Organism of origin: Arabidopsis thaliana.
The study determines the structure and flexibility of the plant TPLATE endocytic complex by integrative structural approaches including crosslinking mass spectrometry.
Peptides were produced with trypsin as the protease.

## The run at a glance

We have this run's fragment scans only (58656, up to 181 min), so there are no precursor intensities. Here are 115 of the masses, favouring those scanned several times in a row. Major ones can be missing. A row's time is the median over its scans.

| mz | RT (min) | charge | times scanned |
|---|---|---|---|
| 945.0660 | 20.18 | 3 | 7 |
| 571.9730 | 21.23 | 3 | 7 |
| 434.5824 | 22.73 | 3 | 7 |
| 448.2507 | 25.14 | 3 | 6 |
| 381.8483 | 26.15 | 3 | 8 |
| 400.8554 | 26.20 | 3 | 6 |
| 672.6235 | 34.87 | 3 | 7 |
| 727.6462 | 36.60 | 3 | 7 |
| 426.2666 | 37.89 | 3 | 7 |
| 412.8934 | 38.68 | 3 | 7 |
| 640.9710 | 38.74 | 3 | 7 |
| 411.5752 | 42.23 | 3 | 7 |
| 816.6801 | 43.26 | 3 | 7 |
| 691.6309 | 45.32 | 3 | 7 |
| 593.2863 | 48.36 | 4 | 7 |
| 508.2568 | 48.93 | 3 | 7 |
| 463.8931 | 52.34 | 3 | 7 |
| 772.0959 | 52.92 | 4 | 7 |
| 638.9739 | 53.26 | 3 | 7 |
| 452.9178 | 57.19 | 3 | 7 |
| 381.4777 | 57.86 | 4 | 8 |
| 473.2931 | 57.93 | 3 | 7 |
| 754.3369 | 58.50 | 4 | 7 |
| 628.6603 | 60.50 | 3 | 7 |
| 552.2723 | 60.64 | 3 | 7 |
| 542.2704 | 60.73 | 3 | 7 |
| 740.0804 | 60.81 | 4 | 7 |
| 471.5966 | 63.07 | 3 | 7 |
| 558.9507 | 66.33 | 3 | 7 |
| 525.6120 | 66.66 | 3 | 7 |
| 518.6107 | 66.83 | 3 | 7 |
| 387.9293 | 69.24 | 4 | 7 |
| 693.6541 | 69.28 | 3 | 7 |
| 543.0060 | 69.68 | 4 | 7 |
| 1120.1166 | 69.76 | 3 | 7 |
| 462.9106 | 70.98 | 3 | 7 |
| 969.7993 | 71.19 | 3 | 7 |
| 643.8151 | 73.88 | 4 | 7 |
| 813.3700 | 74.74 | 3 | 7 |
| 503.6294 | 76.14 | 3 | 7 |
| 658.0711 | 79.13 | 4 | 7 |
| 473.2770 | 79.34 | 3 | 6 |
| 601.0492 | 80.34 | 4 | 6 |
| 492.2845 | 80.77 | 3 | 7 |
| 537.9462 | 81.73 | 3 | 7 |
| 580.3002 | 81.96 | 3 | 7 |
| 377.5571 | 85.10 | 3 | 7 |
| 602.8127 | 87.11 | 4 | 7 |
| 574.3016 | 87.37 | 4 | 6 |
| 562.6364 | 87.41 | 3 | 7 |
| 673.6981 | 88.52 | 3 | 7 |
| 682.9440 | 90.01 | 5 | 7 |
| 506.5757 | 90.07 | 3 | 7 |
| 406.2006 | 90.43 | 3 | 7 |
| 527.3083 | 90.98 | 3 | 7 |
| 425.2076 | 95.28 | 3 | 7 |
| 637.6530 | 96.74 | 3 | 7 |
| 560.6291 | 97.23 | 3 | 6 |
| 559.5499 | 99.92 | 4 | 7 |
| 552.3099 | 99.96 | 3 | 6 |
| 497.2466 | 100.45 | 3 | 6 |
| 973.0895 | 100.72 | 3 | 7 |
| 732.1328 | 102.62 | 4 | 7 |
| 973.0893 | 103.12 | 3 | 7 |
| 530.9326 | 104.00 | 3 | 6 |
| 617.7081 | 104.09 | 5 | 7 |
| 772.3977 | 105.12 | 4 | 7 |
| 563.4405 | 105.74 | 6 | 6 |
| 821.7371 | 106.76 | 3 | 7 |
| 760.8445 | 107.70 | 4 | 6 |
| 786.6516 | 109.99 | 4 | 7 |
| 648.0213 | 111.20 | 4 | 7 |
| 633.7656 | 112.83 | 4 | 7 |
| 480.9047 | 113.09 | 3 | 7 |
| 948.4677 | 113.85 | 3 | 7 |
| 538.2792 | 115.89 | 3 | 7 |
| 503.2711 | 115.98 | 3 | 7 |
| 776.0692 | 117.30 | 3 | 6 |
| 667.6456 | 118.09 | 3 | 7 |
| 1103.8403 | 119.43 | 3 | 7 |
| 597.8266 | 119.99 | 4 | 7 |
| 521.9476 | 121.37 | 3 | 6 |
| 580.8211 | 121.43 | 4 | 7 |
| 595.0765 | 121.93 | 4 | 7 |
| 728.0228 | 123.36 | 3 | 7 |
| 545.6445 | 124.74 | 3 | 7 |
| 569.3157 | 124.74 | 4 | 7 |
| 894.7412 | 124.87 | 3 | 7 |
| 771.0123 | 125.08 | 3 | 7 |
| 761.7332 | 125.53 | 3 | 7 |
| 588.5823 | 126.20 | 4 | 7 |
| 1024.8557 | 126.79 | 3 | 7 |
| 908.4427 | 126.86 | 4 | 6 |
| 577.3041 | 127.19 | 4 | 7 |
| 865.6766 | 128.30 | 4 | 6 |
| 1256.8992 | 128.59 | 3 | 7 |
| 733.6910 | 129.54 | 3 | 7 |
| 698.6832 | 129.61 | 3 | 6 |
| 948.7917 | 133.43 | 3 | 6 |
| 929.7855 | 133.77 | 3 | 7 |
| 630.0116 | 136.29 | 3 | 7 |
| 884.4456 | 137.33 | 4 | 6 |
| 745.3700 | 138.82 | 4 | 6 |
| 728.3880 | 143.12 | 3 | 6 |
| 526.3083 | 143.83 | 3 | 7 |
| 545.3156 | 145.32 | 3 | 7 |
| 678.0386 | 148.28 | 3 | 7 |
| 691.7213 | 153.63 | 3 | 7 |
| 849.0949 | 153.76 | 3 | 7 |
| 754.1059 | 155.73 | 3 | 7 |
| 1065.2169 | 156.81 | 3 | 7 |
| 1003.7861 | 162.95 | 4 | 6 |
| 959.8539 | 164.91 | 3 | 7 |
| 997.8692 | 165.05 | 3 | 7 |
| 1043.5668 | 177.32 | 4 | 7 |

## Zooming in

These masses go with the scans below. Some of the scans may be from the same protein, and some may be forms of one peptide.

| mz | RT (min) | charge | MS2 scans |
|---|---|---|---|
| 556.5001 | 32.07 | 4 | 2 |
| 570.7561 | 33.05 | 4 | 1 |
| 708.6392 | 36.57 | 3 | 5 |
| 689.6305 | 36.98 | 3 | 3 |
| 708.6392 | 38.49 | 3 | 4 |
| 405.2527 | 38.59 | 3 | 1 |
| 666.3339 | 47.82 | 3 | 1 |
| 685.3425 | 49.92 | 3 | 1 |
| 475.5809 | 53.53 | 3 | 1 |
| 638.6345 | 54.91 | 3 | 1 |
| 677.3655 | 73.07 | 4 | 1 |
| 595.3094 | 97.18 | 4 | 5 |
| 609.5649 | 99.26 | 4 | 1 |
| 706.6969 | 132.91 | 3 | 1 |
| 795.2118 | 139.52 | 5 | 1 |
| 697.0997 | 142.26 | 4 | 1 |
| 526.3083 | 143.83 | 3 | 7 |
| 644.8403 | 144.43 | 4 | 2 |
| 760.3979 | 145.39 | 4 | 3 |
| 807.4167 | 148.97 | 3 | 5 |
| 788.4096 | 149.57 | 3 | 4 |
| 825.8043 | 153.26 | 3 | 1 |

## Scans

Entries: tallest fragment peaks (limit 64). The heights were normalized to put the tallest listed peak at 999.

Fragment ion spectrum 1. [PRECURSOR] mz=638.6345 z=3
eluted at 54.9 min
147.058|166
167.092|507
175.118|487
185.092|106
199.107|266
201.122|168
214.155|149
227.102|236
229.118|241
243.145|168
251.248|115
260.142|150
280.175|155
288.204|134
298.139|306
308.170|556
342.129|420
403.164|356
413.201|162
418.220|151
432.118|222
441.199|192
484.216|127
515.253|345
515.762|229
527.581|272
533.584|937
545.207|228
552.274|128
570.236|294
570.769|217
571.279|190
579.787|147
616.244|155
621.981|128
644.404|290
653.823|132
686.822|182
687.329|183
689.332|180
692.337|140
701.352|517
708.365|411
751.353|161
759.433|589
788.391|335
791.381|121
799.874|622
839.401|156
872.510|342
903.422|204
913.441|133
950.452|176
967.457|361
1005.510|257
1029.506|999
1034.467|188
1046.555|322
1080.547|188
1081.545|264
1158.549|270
Fragment matches: 175.118 y1 | 552.274 y4 | 689.332 y5 | 1029.506 y9 | 515.253 y9++ | 1158.549 y10 | 686.822 y12++ | 751.353 y13++ | 799.874 y14++ | 533.584 y14+++ | 571.279 y15+++ | 413.201 b4 | 570.769 y10-H2O++ | 298.139 b3-H2O | 342.129 int(PED) | 441.199 int(PEDV) | 570.236 int(PEDVE) | 687.329 y12++ isotope
Sequences that fit:
* DSLPEDVEPATAHTFER [0.99]

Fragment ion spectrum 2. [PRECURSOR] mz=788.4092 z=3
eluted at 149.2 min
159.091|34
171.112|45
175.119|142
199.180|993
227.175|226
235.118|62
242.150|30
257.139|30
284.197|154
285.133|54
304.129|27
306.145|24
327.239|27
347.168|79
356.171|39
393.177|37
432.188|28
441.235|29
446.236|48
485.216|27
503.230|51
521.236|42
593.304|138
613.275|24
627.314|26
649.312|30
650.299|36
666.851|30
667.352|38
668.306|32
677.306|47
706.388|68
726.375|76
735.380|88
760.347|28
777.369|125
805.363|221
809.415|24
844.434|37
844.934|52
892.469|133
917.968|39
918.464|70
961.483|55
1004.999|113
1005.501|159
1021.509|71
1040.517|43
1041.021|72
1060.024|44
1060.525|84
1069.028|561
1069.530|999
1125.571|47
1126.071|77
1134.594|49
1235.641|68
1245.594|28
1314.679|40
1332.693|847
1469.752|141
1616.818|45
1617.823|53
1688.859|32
Fragment matches: 175.119 y1 | 347.168 y3 | 446.236 y4 | 593.304 y5 | 706.388 y6 | 892.469 y7 | 1021.509 y8 | 1134.594 y9 | 1235.641 y10 | 1332.693 y11 | 666.851 y11++ | 1469.752 y12 | 735.380 y12++ | 1616.818 y13 | 844.434 y14++ | 917.968 y15++ | 961.483 y16++ | 1004.999 y17++ | 1040.517 y18++ | 1069.028 y19++ | 1125.571 y20++ | 227.175 b2 | 284.197 b3 | 1314.679 y11-H2O | 726.375 y12-H2O++ | 1060.024 y19-H2O++ | 199.180 a2 | 171.112 int(IG) | 235.118 int(HP) | 242.150 int(IGA) | 257.139 int(FH-CO) | 285.133 int(FH) | 306.145 int(SFA) | 356.171 int(AFH) | 393.177 int(ASSF) | 441.235 int(PTLE) | 627.314 int(PTLEW) | 159.091 imm. W | 667.352 y11++ isotope | 844.934 y14++ isotope | 918.464 y15++ isotope | 1005.501 y17++ isotope | 1041.021 y18++ isotope | 1060.525 y19-H2O++ isotope | 1069.530 y19++ isotope | 1126.071 y20++ isotope | 1617.823 y13 isotope
Sequences that fit:
* LIGASSFAFHPTLEWIFVGDR [0.99]

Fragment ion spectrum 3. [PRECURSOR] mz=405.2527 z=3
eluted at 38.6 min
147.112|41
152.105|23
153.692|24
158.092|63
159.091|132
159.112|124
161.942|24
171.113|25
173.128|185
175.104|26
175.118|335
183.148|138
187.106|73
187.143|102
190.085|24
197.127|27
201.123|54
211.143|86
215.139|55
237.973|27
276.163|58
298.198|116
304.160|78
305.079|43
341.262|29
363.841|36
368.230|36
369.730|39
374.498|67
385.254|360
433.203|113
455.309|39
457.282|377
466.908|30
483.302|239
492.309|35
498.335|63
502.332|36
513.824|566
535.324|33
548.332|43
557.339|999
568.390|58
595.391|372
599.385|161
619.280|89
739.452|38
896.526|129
Fragment matches: 175.118 y1 | 502.332 y4 | 599.385 y5 | 457.282 y8++ | 513.824 y9++ | 557.339 y10++ | 187.106 b2 | 158.092 y1-NH3 | 369.730 y6-NH3++ | 896.526 y8-NH3 | 548.332 y10-H2O++ | 159.112 a2 | 171.113 int(LG) | 173.128 int(SL-CO) | 183.148 int(PI-CO) | 187.143 int(IT-CO) | 197.127 int(IT-H2O) | 201.123 int(SL) | 211.143 int(PI) | 215.139 int(IT)
Sequences that fit:
* VSLGTRPITLR isolated at M+1 [0.99]

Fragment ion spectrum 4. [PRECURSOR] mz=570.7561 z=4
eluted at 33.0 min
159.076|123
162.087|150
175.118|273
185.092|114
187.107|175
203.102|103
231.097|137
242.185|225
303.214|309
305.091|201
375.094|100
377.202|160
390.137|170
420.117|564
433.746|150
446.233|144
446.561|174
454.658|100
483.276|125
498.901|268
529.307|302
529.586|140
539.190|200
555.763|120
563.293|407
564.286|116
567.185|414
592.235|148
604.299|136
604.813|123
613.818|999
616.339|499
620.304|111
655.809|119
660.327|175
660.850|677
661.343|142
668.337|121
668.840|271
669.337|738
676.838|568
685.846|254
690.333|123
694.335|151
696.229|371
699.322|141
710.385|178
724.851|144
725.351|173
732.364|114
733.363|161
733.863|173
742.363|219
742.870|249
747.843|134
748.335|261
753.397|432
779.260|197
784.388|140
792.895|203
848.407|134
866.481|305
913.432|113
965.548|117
Fragment matches: 175.118 y1 | 303.214 y2 | 529.307 y4 | 616.339 y5 | 753.397 y6 | 377.202 y6++ | 866.481 y7 | 433.746 y7++ | 965.548 y8 | 483.276 y8++ | 563.293 y9++ | 613.818 y10++ | 742.363 y12++ | 792.895 y13++ | 305.091 b2 | 420.117 b3 | 567.185 b4 | 696.229 b5 | 604.813 y10-H2O++ | 668.840 y11-H2O++ | 669.337 y11-NH3++ | 733.363 y12-H2O++ | 848.407 y14-H2O++ | 779.260 b6-H2O | 539.190 a4 | 185.092 int(SP) | 203.102 int(ET-CO) | 231.097 int(ET) | 733.863 y12-H2O++ isotope | 742.870 y12++ isotope
Sequences that fit:
* (cam)-SC(cam)DFETEQTC(cam)VLHSPEKR [0.90]

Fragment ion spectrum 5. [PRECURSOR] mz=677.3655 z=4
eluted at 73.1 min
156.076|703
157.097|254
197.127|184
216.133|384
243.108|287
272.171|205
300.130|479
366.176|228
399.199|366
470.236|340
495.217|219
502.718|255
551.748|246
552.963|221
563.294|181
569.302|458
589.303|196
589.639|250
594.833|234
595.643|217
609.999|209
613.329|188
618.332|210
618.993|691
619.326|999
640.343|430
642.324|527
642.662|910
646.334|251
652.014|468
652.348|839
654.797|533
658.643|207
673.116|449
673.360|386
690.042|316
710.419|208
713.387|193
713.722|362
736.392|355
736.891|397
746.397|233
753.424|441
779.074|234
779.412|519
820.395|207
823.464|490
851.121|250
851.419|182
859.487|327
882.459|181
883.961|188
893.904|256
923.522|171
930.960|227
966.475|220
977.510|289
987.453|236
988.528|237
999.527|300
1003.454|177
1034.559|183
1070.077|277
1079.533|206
Fragment matches: 156.076 y1 | 243.108 y2 | 300.130 y3 | 399.199 y4 | 470.236 y5 | 569.302 y6 | 640.343 y7 | 753.424 y8 | 923.522 y10 | 618.332 y13++ | 779.074 y23+++ | 157.097 b2 | 710.419 b7 | 736.392 b14++ | 618.993 b18+++ | 977.510 b19++ | 652.014 b19+++ | 713.387 b21+++ | 851.121 b26+++ | 1034.559 y11-NH3 | 883.961 b17-NH3++ | 216.133 a3 | 673.116 prec-NH3++++ | 619.326 b18+++ isotope | 652.348 b19+++ isotope | 713.722 b21+++ isotope | 736.891 b14++ isotope | 779.412 y23+++ isotope
Sequences that fit:
* GVSKPLQPHTAAFHPSQAVIAVAVGSH [0.99]

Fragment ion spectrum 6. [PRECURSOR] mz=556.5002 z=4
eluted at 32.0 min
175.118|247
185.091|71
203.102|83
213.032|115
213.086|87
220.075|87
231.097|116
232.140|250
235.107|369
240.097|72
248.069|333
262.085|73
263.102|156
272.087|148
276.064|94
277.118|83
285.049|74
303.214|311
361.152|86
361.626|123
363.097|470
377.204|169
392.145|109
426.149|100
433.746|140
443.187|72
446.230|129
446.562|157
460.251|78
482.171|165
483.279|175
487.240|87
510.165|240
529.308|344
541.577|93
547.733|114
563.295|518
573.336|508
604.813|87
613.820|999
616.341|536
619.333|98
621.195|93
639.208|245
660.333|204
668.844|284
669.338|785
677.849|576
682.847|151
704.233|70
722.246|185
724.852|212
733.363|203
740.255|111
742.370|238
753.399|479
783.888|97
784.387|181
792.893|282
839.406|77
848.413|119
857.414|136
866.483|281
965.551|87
Against scan 4, the neutral mass is about 57.02 Da lighter. The peaks in common include scan 4's y7, y7++, y8, y8++, y9++, y10++, y12++ and y13++. Shifted by that mass: that scan's b2 to 248.069, b3 to 363.097, b4 to 510.165, b5 to 639.208.
Fragment matches: 175.118 y1 | 303.214 y2 | 529.308 y4 | 616.341 y5 | 753.399 y6 | 377.204 y6++ | 866.483 y7 | 433.746 y7++ | 965.551 y8 | 483.279 y8++ | 563.295 y9++ | 613.820 y10++ | 677.849 y11++ | 742.370 y12++ | 792.893 y13++ | 857.414 y14++ | 248.069 b2 | 363.097 b3 | 510.165 b4 | 639.208 b5 | 740.255 b6 | 604.813 y10-H2O++ | 668.844 y11-H2O++ | 669.338 y11-NH3++ | 733.363 y12-H2O++ | 783.888 y13-H2O++ | 784.387 y13-NH3++ | 848.413 y14-H2O++ | 621.195 b5-H2O | 722.246 b6-H2O | 220.075 a2 | 482.171 a4 | 185.091 int(SP) | 203.102 int(ET-CO) | 213.086 int(ET-H2O) | 231.097 int(ET) | 235.107 int(DF-CO) | 262.085 int(TC(cam)) | 263.102 int(DF) | 276.064 int(C(cam)D) | 277.118 int(FE) | 361.152 int(TC(cam)V) | 392.145 int(DFE)
Sequences that fit:
* SC(cam)DFETEQTC(cam)VLHSPEKR [0.99]

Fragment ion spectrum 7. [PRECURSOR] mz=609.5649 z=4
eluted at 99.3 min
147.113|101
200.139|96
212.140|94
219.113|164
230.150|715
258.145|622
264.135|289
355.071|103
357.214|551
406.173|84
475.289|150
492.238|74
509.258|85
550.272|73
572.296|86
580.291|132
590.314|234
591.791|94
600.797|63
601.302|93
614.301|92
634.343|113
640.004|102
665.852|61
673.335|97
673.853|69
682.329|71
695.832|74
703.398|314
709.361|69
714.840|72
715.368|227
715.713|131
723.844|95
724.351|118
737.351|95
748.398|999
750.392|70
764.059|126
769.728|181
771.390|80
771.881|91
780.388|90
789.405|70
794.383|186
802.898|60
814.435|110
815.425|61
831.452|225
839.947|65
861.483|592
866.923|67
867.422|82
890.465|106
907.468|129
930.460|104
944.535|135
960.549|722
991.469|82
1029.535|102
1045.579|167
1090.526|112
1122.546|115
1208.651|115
Fragment matches: 147.113 y1 | 475.289 y4 | 590.314 y5 | 703.398 y6 | 831.452 y7 | 944.535 y8 | 1045.579 y9 | 1208.651 y10 | 839.947 y14++ | 890.465 y15++ | 715.368 y18+++ | 769.728 y19+++ | 406.173 b3 | 991.469 b8 | 1090.526 b9 | 614.301 b10++ | 695.832 b11++ | 802.898 b13++ | 866.923 b14++ | 572.296 y5-H2O | 814.435 y7-NH3 | 737.351 b12-H2O++ | 794.383 b13-NH3++ | 264.135 a2 | 867.422 b14++ isotope
Sequences that fit:
* (cam)-AYNIHTYAVHYTLQLDNTIK [0.65]
* AYNIH(cam)TYAVHYTLQLDNTIK [0.15]
* something unlisted [0.20]

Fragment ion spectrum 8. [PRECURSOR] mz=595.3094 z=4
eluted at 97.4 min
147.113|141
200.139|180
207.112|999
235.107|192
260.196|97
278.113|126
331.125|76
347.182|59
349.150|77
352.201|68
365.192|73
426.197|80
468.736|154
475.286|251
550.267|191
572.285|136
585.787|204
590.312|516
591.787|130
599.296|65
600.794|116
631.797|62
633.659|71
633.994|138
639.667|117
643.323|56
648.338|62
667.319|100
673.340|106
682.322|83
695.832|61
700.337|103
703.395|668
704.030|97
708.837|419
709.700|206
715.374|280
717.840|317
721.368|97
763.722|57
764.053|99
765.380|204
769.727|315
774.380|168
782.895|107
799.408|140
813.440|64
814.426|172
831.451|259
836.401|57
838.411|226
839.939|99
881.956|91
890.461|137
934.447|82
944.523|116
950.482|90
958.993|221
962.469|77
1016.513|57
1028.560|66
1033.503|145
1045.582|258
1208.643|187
Fragment matches: 147.113 y1 | 260.196 y2 | 475.286 y4 | 590.312 y5 | 703.395 y6 | 352.201 y6++ | 831.451 y7 | 1045.582 y9 | 1208.643 y10 | 839.939 y14++ | 890.461 y15++ | 958.993 y16++ | 639.667 y16+++ | 715.374 y18+++ | 769.727 y19+++ | 235.107 b2 | 349.150 b3 | 599.296 b5 | 700.337 b6 | 934.447 b8 | 1033.503 b9 | 585.787 b10++ | 667.319 b11++ | 717.840 b12++ | 774.380 b13++ | 838.411 b14++ | 813.440 y7-H2O | 814.426 y7-NH3 | 1028.560 y9-NH3 | 881.956 y15-NH3++ | 950.482 y16-NH3++ | 682.322 b6-H2O | 708.837 b12-H2O++ | 765.380 b13-H2O++ | 207.112 a2 | 278.113 int(YN) | 331.125 int(DNT) | 365.192 int(NIH)
Sequences that fit:
* AYNIHTYAVHYTLQLDNTIK [0.99]

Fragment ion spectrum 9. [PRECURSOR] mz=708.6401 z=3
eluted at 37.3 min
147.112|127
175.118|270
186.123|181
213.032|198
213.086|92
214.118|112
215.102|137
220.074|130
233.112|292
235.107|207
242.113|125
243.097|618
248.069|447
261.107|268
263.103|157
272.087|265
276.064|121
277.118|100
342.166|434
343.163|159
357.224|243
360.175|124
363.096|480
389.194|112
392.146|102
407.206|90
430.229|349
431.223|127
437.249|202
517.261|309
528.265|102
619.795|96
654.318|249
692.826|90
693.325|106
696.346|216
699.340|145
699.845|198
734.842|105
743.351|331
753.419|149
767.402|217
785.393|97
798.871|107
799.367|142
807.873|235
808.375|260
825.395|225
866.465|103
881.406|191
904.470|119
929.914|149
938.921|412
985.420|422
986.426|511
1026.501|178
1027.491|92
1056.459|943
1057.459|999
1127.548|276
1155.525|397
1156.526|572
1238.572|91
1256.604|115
Against scan 6, this peptide measures about 99.07 Da lighter. Recurring here: scan 6's b2 and b3. Shifted by that mass: scan 6's y4 to 430.229 (y3 here), y5 to 517.261 (y4 here), y6 to 654.318 (y5 here), y7 to 767.402 (y6 here), y8 to 866.465 (y7 here).
Fragment matches: 147.112 y1 | 430.229 y3 | 517.261 y4 | 654.318 y5 | 767.402 y6 | 866.465 y7 | 1026.501 y8 | 1127.548 y9 | 692.826 y11++ | 743.351 y12++ | 807.873 y13++ | 881.406 y14++ | 938.921 y15++ | 248.069 b2 | 363.096 b3 | 1238.572 y10-NH3 | 619.795 y10-NH3++ | 734.842 y12-NH3++ | 798.871 y13-H2O++ | 799.367 y13-NH3++ | 929.914 y15-H2O++ | 220.074 a2 | 392.146 int(DFE) | 437.249 int(VLHS) | 693.325 y11++ isotope | 808.375 y13++ isotope
Sequences that fit:
* SC(cam)DFETEQTC(cam)VLHSPE(cam)K [0.70]
* something unlisted [0.30]

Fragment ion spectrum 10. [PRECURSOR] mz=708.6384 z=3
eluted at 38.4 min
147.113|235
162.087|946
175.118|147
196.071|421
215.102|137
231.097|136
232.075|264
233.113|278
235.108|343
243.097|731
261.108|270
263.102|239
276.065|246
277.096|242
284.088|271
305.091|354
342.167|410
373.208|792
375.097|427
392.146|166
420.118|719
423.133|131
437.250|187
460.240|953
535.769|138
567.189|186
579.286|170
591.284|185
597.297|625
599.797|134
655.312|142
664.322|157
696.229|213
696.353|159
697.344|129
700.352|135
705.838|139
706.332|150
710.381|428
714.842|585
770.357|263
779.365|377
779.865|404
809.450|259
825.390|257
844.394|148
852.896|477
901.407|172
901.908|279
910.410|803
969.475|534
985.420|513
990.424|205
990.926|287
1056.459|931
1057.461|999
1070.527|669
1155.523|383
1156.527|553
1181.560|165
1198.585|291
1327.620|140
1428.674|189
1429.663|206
Against scan 4, this peptide measures about 156.10 Da lighter. Recurring here: scan 4's b2, b3, b4 and b5. Moved by the same mass: scan 4's y2 to 147.113 (y1 here), y4 to 373.208 (y3 here), y5 to 460.240 (y4 here), y6 to 597.297 (y5 here), y7 to 710.381 (y6 here).
Fragment matches: 147.113 y1 | 373.208 y3 | 460.240 y4 | 597.297 y5 | 710.381 y6 | 809.450 y7 | 969.475 y8 | 1070.527 y9 | 535.769 y9++ | 1198.585 y10 | 599.797 y10++ | 1327.620 y11 | 664.322 y11++ | 1428.674 y12 | 714.842 y12++ | 779.365 y13++ | 852.896 y14++ | 910.410 y15++ | 990.424 y16++ | 305.091 b2 | 420.118 b3 | 567.189 b4 | 696.229 b5 | 579.286 y5-H2O | 1181.560 y10-NH3 | 591.284 y10-NH3++ | 655.312 y11-H2O++ | 705.838 y12-H2O++ | 706.332 y12-NH3++ | 770.357 y13-H2O++ | 901.407 y15-H2O++ | 277.096 a2 | 231.097 int(ET) | 235.108 int(DF-CO) | 263.102 int(DF) | 276.065 int(C(cam)D) | 392.146 int(DFE) | 423.133 int(C(cam)DF) | 437.250 int(VLHS) | 779.865 y13++ isotope | 901.908 y15-H2O++ isotope | 990.926 y16++ isotope
Sequences that fit:
* (cam)-SC(cam)DFETEQTC(cam)VLHSPEK [0.80]
* something unlisted [0.20]

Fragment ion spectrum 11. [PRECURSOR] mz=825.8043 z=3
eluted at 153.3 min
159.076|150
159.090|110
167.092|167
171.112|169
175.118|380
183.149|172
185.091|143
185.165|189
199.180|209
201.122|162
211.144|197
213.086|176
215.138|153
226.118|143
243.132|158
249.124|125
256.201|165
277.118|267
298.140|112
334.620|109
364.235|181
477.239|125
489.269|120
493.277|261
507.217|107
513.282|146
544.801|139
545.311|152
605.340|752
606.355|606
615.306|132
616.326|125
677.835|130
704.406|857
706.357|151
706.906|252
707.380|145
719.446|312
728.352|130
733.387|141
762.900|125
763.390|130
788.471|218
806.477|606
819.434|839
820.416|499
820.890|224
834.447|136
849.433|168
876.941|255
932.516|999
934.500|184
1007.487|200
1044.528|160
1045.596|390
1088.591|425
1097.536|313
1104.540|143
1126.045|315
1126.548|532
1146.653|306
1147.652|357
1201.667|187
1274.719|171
Fragment matches: 175.118 y1 | 605.340 y5 | 704.406 y6 | 819.434 y7 | 932.516 y8 | 1045.596 y9 | 1146.653 y10 | 1274.719 y11 | 243.132 b2 | 493.277 b4 | 606.355 b5 | 719.446 b6 | 806.477 b7 | 1088.591 b10 | 544.801 b10++ | 788.471 b7-H2O | 706.906 b13-H2O++ | 707.380 b13-NH3++ | 215.138 a2 | 171.112 int(GL) | 183.149 int(PL-CO) | 185.091 int(SP) | 201.122 int(LS) | 211.144 int(PL) | 226.118 int(PQ) | 364.235 int(IHL) | 1147.652 y10 isotope
Sequences that fit:
* IEIHLLSPQGLQTILDVPLYGR [0.99]

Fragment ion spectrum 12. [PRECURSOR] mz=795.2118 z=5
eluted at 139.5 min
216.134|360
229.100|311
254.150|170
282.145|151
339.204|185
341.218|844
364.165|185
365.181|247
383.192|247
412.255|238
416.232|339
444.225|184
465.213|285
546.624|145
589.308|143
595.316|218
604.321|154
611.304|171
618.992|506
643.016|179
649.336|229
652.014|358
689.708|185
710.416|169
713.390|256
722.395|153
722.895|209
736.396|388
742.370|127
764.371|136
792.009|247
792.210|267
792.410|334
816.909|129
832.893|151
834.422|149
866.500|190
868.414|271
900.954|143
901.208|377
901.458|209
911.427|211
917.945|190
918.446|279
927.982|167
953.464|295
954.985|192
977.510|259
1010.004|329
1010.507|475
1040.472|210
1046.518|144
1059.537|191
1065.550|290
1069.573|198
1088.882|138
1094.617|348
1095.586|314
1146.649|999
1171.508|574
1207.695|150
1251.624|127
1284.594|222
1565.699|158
Against scan 5, this peptide measures about 1265.59 Da heavier. Shared peaks include that scan's b7, b14++, b18+++, b19++, b19+++ and b21+++. Shifted by that mass: scan 5's y3 to 1565.699 (y14 here).
Fragment matches: 364.165 y3 | 465.213 y4 | 649.336 y6 | 764.371 y7 | 911.427 y8 | 1040.472 y9 | 1171.508 y10 | 1284.594 y11 | 1565.699 y14 | 832.893 y15++ | 868.414 y16++ | 917.945 y17++ | 953.464 y18++ | 1010.004 y19++ | 1059.537 y20++ | 834.422 y24+++ | 710.416 b7 | 736.396 b14++ | 595.316 b17+++ | 927.982 b18++ | 618.992 b18+++ | 977.510 b19++ | 652.014 b19+++ | 689.708 b20+++ | 1069.573 b21++ | 713.390 b21+++ | 216.134 a3 | 339.204 int(PLQ) | 341.218 int(AVAV) | 412.255 int(VSKP) | 918.446 y17++ isotope | 1010.507 y19++ isotope
Sequences that fit:
* GVSKPLQPHTAAFHPSQAVIAVAVGSHIMEFDALTGC(cam)K [0.90]

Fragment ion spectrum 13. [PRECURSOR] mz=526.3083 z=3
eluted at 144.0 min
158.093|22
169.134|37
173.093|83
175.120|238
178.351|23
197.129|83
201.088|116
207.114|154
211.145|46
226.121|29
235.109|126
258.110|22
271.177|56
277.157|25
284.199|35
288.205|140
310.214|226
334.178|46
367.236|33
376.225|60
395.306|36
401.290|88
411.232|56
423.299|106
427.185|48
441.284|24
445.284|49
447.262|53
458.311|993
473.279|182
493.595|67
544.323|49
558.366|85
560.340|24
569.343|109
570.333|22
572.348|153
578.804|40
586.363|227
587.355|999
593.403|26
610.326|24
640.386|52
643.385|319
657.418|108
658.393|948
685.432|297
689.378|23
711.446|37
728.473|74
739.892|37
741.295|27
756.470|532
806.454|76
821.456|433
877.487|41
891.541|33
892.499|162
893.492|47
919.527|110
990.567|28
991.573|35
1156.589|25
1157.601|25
Fragment matches: 175.120 y1 | 288.205 y2 | 401.290 y3 | 458.311 y4 | 587.355 y5 | 658.393 y6 | 821.456 y7 | 411.232 y7++ | 892.499 y8 | 211.145 b2 | 310.214 b3 | 423.299 b4 | 586.363 b5 | 685.432 b6 | 756.470 b7 | 919.527 b8 | 990.567 b9 | 158.093 y1-NH3 | 271.177 y2-NH3 | 441.284 y4-NH3 | 569.343 y5-H2O | 570.333 y5-NH3 | 640.386 y6-H2O | 395.306 a4 | 558.366 a5 | 728.473 a7 | 891.541 a8 | 169.134 int(PV-CO) | 173.093 int(AE-CO) | 197.129 int(PV) | 201.088 int(AE) | 207.114 int(AY-CO) | 235.109 int(AY) | 258.110 int(AEG) | 277.157 int(LY) | 284.199 int(GLI) | 334.178 int(YVA) | 376.225 int(VLY) | 447.262 int(LYVA) | 473.279 int(PVLY) | 572.348 int(PVLYV) | 643.385 int(PVLYVA)
Sequences that fit:
* LPVLYVAYAEGLIR [0.99]

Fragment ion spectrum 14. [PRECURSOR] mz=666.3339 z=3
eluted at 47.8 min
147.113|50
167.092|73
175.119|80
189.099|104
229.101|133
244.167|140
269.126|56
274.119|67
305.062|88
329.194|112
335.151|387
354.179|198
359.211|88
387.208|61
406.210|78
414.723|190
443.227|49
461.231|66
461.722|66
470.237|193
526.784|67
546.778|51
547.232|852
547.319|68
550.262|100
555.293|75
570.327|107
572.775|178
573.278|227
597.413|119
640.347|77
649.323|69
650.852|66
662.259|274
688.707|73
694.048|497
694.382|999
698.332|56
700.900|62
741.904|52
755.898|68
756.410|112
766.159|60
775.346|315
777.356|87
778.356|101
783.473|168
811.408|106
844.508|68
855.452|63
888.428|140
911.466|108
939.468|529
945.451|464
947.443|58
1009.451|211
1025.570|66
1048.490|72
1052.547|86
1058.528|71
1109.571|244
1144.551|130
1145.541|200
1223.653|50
Fragment matches: 175.119 y1 | 335.151 y2 | 547.232 y4 | 274.119 y4++ | 662.259 y5 | 775.346 y6 | 888.428 y7 | 945.451 y8 | 1058.528 y9 | 640.347 b6 | 811.408 b8 | 406.210 b8++ | 939.468 b9 | 470.237 b9++ | 1052.547 b10 | 526.784 b10++ | 1109.571 b11 | 555.293 b11++ | 778.356 y14-H2O++ | 461.231 b9-H2O++ | 461.722 b9-NH3++ | 546.778 b11-NH3++
Sequences that fit:
* IGRPTDNGQIGIIDPDC(cam)R [0.99]

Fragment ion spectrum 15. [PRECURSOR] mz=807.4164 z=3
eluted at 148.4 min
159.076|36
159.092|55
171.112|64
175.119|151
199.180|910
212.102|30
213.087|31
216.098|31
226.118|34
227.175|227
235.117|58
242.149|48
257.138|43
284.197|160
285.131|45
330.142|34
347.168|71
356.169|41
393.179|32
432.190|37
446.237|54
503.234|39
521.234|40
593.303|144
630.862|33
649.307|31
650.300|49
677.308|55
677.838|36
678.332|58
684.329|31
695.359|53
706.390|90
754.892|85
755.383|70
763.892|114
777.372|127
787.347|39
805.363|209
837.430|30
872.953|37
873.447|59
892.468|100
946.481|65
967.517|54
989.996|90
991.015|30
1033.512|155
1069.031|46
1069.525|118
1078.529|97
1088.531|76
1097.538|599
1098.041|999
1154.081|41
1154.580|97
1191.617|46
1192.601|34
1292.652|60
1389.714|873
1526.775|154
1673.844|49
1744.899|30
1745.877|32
Against scan 2, this peptide measures about 57.02 Da heavier. Recurring here: scan 2's b2, b3, y1, y3, y4, y5, y6 and y7. Moved by the same mass, divided by the ion's charge: scan 2's y8 to 1078.529, y9 to 1191.617, y10 to 1292.652, y11 to 1389.714, y11++ to 695.359.
Fragment matches: 175.119 y1 | 347.168 y3 | 446.237 y4 | 593.303 y5 | 706.390 y6 | 892.468 y7 | 1078.529 y8 | 1191.617 y9 | 1292.652 y10 | 1389.714 y11 | 695.359 y11++ | 1526.775 y12 | 763.892 y12++ | 1673.844 y13 | 837.430 y13++ | 1744.899 y14 | 872.953 y14++ | 946.481 y15++ | 989.996 y16++ | 1033.512 y17++ | 1069.031 y18++ | 1097.538 y19++ | 1154.081 y20++ | 227.175 b2 | 284.197 b3 | 330.142 y3-NH3 | 754.892 y12-H2O++ | 755.383 y12-NH3++ | 1088.531 y19-H2O++ | 199.180 a2 | 159.076 int(AS) | 171.112 int(IG) | 216.098 int(GAS) | 235.117 int(HP) | 242.149 int(IGA) | 393.179 int(ASSF) | 159.092 imm. W | 873.447 y14++ isotope | 1098.041 y19++ isotope | 1154.580 y20++ isotope
Sequences that fit:
* LIGASSFAFHPTLE(cam)WIFVGDR [0.90]

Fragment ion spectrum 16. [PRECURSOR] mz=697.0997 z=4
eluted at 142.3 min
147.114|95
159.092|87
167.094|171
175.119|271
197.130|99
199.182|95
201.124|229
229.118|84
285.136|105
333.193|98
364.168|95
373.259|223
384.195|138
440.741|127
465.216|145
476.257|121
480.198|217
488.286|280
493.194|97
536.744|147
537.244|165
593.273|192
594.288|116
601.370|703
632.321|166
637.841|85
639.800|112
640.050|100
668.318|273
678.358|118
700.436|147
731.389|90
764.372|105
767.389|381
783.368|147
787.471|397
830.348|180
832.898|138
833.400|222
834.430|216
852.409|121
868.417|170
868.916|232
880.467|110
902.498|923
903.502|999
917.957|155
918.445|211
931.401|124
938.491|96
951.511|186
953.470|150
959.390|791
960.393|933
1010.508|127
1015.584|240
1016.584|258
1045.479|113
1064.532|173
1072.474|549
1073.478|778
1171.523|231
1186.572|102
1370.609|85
Relative to scan 12, the neutral mass is about 1186.65 Da lighter. Shared peaks include scan 12's y4, y7, y10, y15++, y16++, y17++, y18++ and y24+++. Shifted by that mass, divided by the ion's charge: scan 12's b21++ to 476.257 (b9++ here).
Fragment matches: 147.114 y1 | 364.168 y3 | 465.216 y4 | 764.372 y7 | 1171.523 y10 | 783.368 y14++ | 832.898 y15++ | 868.417 y16++ | 917.957 y17++ | 953.470 y18++ | 834.430 y24+++ | 285.136 b2 | 668.318 b6 | 767.389 b7 | 384.195 b7++ | 880.467 b8 | 440.741 b8++ | 951.511 b9 | 476.257 b9++ | 632.321 y6-NH3 | 833.400 y15++ isotope | 868.916 y16++ isotope
Sequences that fit:
* FHPSQAVIAVAVGSHIMEFDALTGC(cam)K [0.99]

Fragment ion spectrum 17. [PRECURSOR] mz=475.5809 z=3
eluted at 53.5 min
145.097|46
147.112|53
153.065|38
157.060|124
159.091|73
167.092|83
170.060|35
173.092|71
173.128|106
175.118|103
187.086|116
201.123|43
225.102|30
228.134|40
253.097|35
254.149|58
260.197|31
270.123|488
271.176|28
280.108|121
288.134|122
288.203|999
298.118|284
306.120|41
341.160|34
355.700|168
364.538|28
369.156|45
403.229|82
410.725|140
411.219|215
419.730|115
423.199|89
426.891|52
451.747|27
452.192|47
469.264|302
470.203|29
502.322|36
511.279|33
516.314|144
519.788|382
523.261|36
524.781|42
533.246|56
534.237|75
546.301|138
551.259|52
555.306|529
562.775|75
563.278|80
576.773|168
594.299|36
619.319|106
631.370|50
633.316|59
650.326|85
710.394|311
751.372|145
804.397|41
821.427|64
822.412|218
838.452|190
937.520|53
Fragment matches: 175.118 y1 | 288.203 y2 | 403.229 y3 | 516.314 y4 | 710.394 y5 | 355.700 y5++ | 838.452 y6 | 419.730 y6++ | 937.520 y7 | 469.264 y7++ | 519.788 y8++ | 555.306 y9++ | 271.176 y2-NH3 | 821.427 y6-NH3 | 410.725 y6-H2O++ | 411.219 y6-NH3++ | 511.279 y8-NH3++ | 546.301 y9-H2O++ | 298.118 b2-H2O | 369.156 b3-H2O | 470.203 b4-H2O | 288.134 a2 | 145.097 int(AT-CO) | 173.092 int(AT) | 173.128 int(TV-CO) | 201.123 int(TV) | 228.134 int(VQ) | 423.199 int(H(cam)LD) | 523.261 int(TVQH(cam)) | 551.259 int(QH(cam)LD) | 159.091 imm. W
Sequences that fit:
* EWATVQH(cam)LDLR [0.90]

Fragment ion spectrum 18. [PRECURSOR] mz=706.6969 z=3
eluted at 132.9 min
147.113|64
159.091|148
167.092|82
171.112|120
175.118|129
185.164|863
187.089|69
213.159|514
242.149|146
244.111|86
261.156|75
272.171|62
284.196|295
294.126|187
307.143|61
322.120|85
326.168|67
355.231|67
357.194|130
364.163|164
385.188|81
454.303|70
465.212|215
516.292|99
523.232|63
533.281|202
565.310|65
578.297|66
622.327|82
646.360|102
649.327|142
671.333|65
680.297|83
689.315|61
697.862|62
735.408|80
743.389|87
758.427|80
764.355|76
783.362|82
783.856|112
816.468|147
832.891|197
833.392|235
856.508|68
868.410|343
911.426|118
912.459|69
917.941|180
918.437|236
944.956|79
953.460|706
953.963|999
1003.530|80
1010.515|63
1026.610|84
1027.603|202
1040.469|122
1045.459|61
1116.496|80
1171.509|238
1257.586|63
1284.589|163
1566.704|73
Relative to scan 16, the neutral mass is about 667.30 Da lighter. Recurring here: that scan's y4, y7, y10, y14++, y15++, y16++, y17++ and y18++.
Fragment matches: 147.113 y1 | 307.143 y2 | 364.163 y3 | 465.212 y4 | 578.297 y5 | 649.327 y6 | 764.355 y7 | 911.426 y8 | 1040.469 y9 | 1171.509 y10 | 1284.589 y11 | 783.362 y14++ | 832.891 y15++ | 868.410 y16++ | 917.941 y17++ | 953.460 y18++ | 213.159 b2 | 284.196 b3 | 454.303 b5 | 944.956 y18-NH3++ | 816.468 b9-H2O | 185.164 a2 | 171.112 int(AV) | 242.149 int(AVA) | 355.231 int(IAVA) | 833.392 y15++ isotope | 918.437 y17++ isotope | 953.963 y18++ isotope
Sequences that fit:
* VIAVAVGSHIMEFDALTGC(cam)K [0.99]

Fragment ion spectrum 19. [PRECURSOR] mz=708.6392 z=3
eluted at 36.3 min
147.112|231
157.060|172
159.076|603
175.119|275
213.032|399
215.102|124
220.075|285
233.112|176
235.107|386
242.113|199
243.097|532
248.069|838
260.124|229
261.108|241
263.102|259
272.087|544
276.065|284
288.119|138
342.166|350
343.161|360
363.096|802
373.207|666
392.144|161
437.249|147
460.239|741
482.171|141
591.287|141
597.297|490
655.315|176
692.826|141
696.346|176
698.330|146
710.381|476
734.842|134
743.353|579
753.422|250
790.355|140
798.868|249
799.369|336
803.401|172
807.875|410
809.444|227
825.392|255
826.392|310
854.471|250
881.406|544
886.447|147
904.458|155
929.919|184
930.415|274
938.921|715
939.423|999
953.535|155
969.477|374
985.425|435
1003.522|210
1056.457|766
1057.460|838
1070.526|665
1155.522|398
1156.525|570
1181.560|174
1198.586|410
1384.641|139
Relative to scan 6, the neutral mass is about 99.08 Da lighter. The peaks in common include scan 6's b2 and b3. Shifted by that mass, divided by the ion's charge: that scan's y12++ to 692.826 (y11++ here), y13++ to 743.353 (y12++ here), y14++ to 807.875 (y13++ here).
Fragment matches: 147.112 y1 | 373.207 y3 | 460.239 y4 | 597.297 y5 | 710.381 y6 | 809.444 y7 | 969.477 y8 | 1070.526 y9 | 1198.586 y10 | 1384.641 y11 | 692.826 y11++ | 743.353 y12++ | 807.875 y13++ | 881.406 y14++ | 938.921 y15++ | 248.069 b2 | 363.096 b3 | 1181.560 y10-NH3 | 591.287 y10-NH3++ | 734.842 y12-NH3++ | 798.868 y13-H2O++ | 929.919 y15-H2O++ | 930.415 y15-NH3++ | 220.075 a2 | 235.107 int(DF-CO) | 260.124 int(TE(cam)-CO) | 263.102 int(DF) | 276.065 int(C(cam)D) | 288.119 int(TE(cam)) | 392.144 int(DFE) | 437.249 int(VLHS) | 799.369 y13-H2O++ isotope | 939.423 y15++ isotope
Sequences that fit:
* SC(cam)DFETE(cam)QTC(cam)VLHSPEK [0.90]

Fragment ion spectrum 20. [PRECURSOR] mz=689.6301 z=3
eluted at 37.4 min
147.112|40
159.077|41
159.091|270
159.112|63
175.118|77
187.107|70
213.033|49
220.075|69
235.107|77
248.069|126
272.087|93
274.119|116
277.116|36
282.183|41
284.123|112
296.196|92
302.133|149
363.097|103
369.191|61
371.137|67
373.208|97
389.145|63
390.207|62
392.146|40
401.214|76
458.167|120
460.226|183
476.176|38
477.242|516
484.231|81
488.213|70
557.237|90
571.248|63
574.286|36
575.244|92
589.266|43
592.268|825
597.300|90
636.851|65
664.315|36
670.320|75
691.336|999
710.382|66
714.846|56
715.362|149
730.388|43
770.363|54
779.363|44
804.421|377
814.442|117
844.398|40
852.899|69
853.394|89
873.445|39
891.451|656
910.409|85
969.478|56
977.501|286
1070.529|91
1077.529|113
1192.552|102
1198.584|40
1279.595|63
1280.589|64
Against scan 19, this peptide measures about 57.03 Da lighter. Recurring here: scan 19's b3, y1, y3, y5, y6, y8, y9 and y10. Moved by the same mass, divided by the ion's charge: that scan's y11++ to 664.315, y12++ to 714.846, y13++ to 779.363, y14++ to 852.899, y15++ to 910.409.
Fragment matches: 147.112 y1 | 373.208 y3 | 187.107 y3++ | 597.300 y5 | 710.382 y6 | 969.478 y8 | 1070.529 y9 | 1198.584 y10 | 664.315 y11++ | 714.846 y12++ | 779.363 y13++ | 852.899 y14++ | 910.409 y15++ | 248.069 b2 | 363.097 b3 | 770.363 y13-H2O++ | 220.075 a2 | 853.394 y14++ isotope
Sequences that fit:
* SC(cam)DFETEQTC(cam)VLHSPEK [0.99]

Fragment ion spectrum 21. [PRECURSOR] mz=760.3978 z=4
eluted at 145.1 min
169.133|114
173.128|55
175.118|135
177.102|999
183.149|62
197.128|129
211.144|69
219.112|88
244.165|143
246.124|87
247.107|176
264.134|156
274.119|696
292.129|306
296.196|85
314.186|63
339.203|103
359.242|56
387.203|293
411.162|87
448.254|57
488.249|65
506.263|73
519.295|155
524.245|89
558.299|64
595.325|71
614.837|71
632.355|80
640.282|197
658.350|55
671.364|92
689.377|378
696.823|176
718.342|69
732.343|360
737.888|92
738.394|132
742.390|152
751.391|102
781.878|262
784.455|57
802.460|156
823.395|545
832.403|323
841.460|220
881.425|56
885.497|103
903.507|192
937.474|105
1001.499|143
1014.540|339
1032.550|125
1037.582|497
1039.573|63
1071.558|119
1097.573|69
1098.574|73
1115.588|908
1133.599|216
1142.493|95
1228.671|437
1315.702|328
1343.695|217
Fragment matches: 244.165 y2 | 448.254 y4 | 595.325 y5 | 742.390 y6 | 841.460 y7 | 1037.582 y9 | 519.295 y9++ | 411.162 b3 | 524.245 b4 | 1142.493 b10 | 640.282 b11++ | 696.823 b12++ | 732.343 b13++ | 781.878 b14++ | 832.403 b15++ | 937.474 b17++ | 1001.499 b18++ | 823.395 b15-H2O++ | 296.196 int(PVV) | 339.203 int(PLQ)
Sequences that fit:
* SEH(cam)ISSDTEVHLAVTPLQPVVFFGFPK [0.55]
* SE(cam)HISSDTEVHLAVTPLQPVVFFGFPK [0.15]
* something unlisted [0.30]

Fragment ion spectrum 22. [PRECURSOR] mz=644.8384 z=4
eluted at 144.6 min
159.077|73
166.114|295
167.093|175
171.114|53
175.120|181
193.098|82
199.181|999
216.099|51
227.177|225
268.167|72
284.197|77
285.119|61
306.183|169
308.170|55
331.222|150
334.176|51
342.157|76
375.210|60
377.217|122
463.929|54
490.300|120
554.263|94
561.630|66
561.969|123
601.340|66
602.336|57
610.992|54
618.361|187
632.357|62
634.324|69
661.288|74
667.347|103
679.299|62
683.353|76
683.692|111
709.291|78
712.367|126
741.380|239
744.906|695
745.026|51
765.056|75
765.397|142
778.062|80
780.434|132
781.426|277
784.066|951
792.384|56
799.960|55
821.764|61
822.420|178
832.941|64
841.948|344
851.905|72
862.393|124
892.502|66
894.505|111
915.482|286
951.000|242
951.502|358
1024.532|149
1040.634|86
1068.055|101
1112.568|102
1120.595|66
Relative to scan 15, the neutral mass is about 156.10 Da heavier. The peaks in common include that scan's b2, b3 and y1. Shifted by that mass, divided by the ion's charge: scan 15's y4 to 602.336 (y5 here), y12++ to 841.948 (y13++ here), y13++ to 915.482 (y14++ here), y14++ to 951.000 (y15++ here), y15++ to 1024.532 (y16++ here).
Fragment matches: 175.120 y1 | 331.222 y2 | 166.114 y2++ | 602.336 y5 | 375.210 y6++ | 744.906 y12++ | 841.948 y13++ | 561.630 y13+++ | 915.482 y14++ | 951.000 y15++ | 1024.532 y16++ | 683.353 y16+++ | 1068.055 y17++ | 712.367 y17+++ | 741.380 y18+++ | 765.056 y19+++ | 784.066 y20+++ | 821.764 y21+++ | 227.177 b2 | 284.197 b3 | 832.941 y13-H2O++ | 199.181 a2 | 159.077 int(AS) | 171.114 int(IG) | 216.099 int(GAS) | 342.157 int(FH(cam)) | 561.969 y13+++ isotope | 683.692 y16+++ isotope | 765.397 y19+++ isotope | 951.502 y15++ isotope
Sequences that fit:
* LIGASSFAFH(cam)PTLEWIFVGDRR [0.90]

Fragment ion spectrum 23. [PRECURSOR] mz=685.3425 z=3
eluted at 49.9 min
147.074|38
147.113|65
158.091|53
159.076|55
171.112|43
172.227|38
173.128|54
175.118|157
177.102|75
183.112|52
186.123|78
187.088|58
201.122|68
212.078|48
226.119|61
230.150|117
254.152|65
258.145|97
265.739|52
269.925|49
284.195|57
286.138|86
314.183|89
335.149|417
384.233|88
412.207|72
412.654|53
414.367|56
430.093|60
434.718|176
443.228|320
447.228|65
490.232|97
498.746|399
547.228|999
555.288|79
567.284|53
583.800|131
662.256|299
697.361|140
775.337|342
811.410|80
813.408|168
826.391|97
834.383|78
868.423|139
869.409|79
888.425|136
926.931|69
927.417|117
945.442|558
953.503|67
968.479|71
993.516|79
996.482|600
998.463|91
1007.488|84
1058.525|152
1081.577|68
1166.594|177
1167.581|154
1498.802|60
Relative to scan 14, this peptide measures about 57.03 Da heavier. The peaks in common include that scan's y1, y2, y4, y5, y6, y7, y8 and y9. Moved by the same mass, divided by the ion's charge: that scan's b6 to 697.361, b8 to 868.423, b8++ to 434.718, b9 to 996.482, b9++ to 498.746.
Fragment matches: 175.118 y1 | 335.149 y2 | 547.228 y4 | 662.256 y5 | 775.337 y6 | 888.425 y7 | 945.442 y8 | 1058.525 y9 | 171.112 b1 | 384.233 b3 | 697.361 b6 | 811.410 b7 | 868.423 b8 | 434.718 b8++ | 996.482 b9 | 498.746 b9++ | 555.288 b10++ | 1166.594 b11 | 583.800 b11++ | 158.091 y1-NH3 | 490.232 b9-NH3++ | 284.195 int(IGI)
Sequences that fit:
* (cam)-IGRPTDNGQIGIIDPDC(cam)R [0.70]
* something unlisted [0.30]

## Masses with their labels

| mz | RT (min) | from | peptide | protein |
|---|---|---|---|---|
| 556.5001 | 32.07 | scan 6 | SC(cam)DFETEQTC(cam)VLHSPEKR | Transducin/WD40 repeat-like superfamily protein (A0A654FHP1) |
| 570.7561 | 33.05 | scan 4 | (cam)-SC(cam)DFETEQTC(cam)VLHSPEKR | Transducin/WD40 repeat-like superfamily protein (A0A654FHP1) |
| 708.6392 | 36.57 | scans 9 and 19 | SC(cam)DFETE(cam)QTC(cam)VLHSPEK | Transducin/WD40 repeat-like superfamily protein (A0A654FHP1) |
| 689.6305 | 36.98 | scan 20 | SC(cam)DFETEQTC(cam)VLHSPEK | Transducin/WD40 repeat-like superfamily protein (A0A654FHP1) |
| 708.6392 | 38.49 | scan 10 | (cam)-SC(cam)DFETEQTC(cam)VLHSPEK (uncertain) | Transducin/WD40 repeat-like superfamily protein (A0A654FHP1), if the peptide is right |
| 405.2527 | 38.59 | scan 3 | VSLGTRPITLR isolated at M+1 | DDB1B |
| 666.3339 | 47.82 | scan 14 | IGRPTDNGQIGIIDPDC(cam)R | DDB1B (or a close relative) |
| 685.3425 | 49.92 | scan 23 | (cam)-IGRPTDNGQIGIIDPDC(cam)R (uncertain) | DDB1B (or a close relative), if the peptide is right |
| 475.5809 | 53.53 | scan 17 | EWATVQH(cam)LDLR | Transducin/WD40 repeat-like superfamily protein (A0A654FHP1) |
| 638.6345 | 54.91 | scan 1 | DSLPEDVEPATAHTFER | BPM5 |
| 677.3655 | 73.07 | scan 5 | GVSKPLQPHTAAFHPSQAVIAVAVGSH | Transducin/WD40 repeat-like superfamily protein (A0A654FHP1) |
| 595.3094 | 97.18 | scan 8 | AYNIHTYAVHYTLQLDNTIK | Transducin/WD40 repeat-like superfamily protein (A0A654FHP1) |
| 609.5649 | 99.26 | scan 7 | (cam)-AYNIHTYAVHYTLQLDNTIK (uncertain) | Transducin/WD40 repeat-like superfamily protein (A0A654FHP1), if the peptide is right |
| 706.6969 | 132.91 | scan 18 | VIAVAVGSHIMEFDALTGC(cam)K | Transducin/WD40 repeat-like superfamily protein (A0A654FHP1) |
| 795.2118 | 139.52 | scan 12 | GVSKPLQPHTAAFHPSQAVIAVAVGSHIMEFDALTGC(cam)K | Transducin/WD40 repeat-like superfamily protein (A0A654FHP1) |
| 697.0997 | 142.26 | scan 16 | FHPSQAVIAVAVGSHIMEFDALTGC(cam)K | Transducin/WD40 repeat-like superfamily protein (A0A654FHP1) |
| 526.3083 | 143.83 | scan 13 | LPVLYVAYAEGLIR | Transducin/WD40 repeat-like superfamily protein (A0A654FHP1) |
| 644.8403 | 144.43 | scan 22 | LIGASSFAFH(cam)PTLEWIFVGDRR | Transducin/WD40 repeat-like superfamily protein (A0A654FHP1) |
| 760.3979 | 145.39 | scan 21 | SEH(cam)ISSDTEVHLAVTPLQPVVFFGFPK (uncertain) | Transducin/WD40 repeat-like superfamily protein (A0A654FHP1), if the peptide is right |
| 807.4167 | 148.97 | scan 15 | LIGASSFAFHPTLE(cam)WIFVGDR | Transducin/WD40 repeat-like superfamily protein (A0A654FHP1) |
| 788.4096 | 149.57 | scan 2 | LIGASSFAFHPTLEWIFVGDR | Transducin/WD40 repeat-like superfamily protein (A0A654FHP1) |
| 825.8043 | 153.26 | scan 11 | IEIHLLSPQGLQTILDVPLYGR | DDB1B |

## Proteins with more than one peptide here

- Scans 2, 4, 5, 6, 8, 12, 13, 15, 16, 17, 18, 19, 20 and 22: 11 peptides of Transducin/WD40 repeat-like superfamily protein (AN1_LOCUS15418, A0A654FHP1). These scans cover residues 2-12, 17-54, 88-105 and 168-223 of its 1584 residues. Scans 7, 9, 10 and 21 may belong here too.
- Scans 3, 11 and 14: 3 peptides of DNA damage-binding protein 1b (DDB1B, O49552). These scans cover residues 40-61, 111-128 and 623-633 of its 1088 residues. 1 of the peptides could also come from a close relative. Scan 23 may belong here too.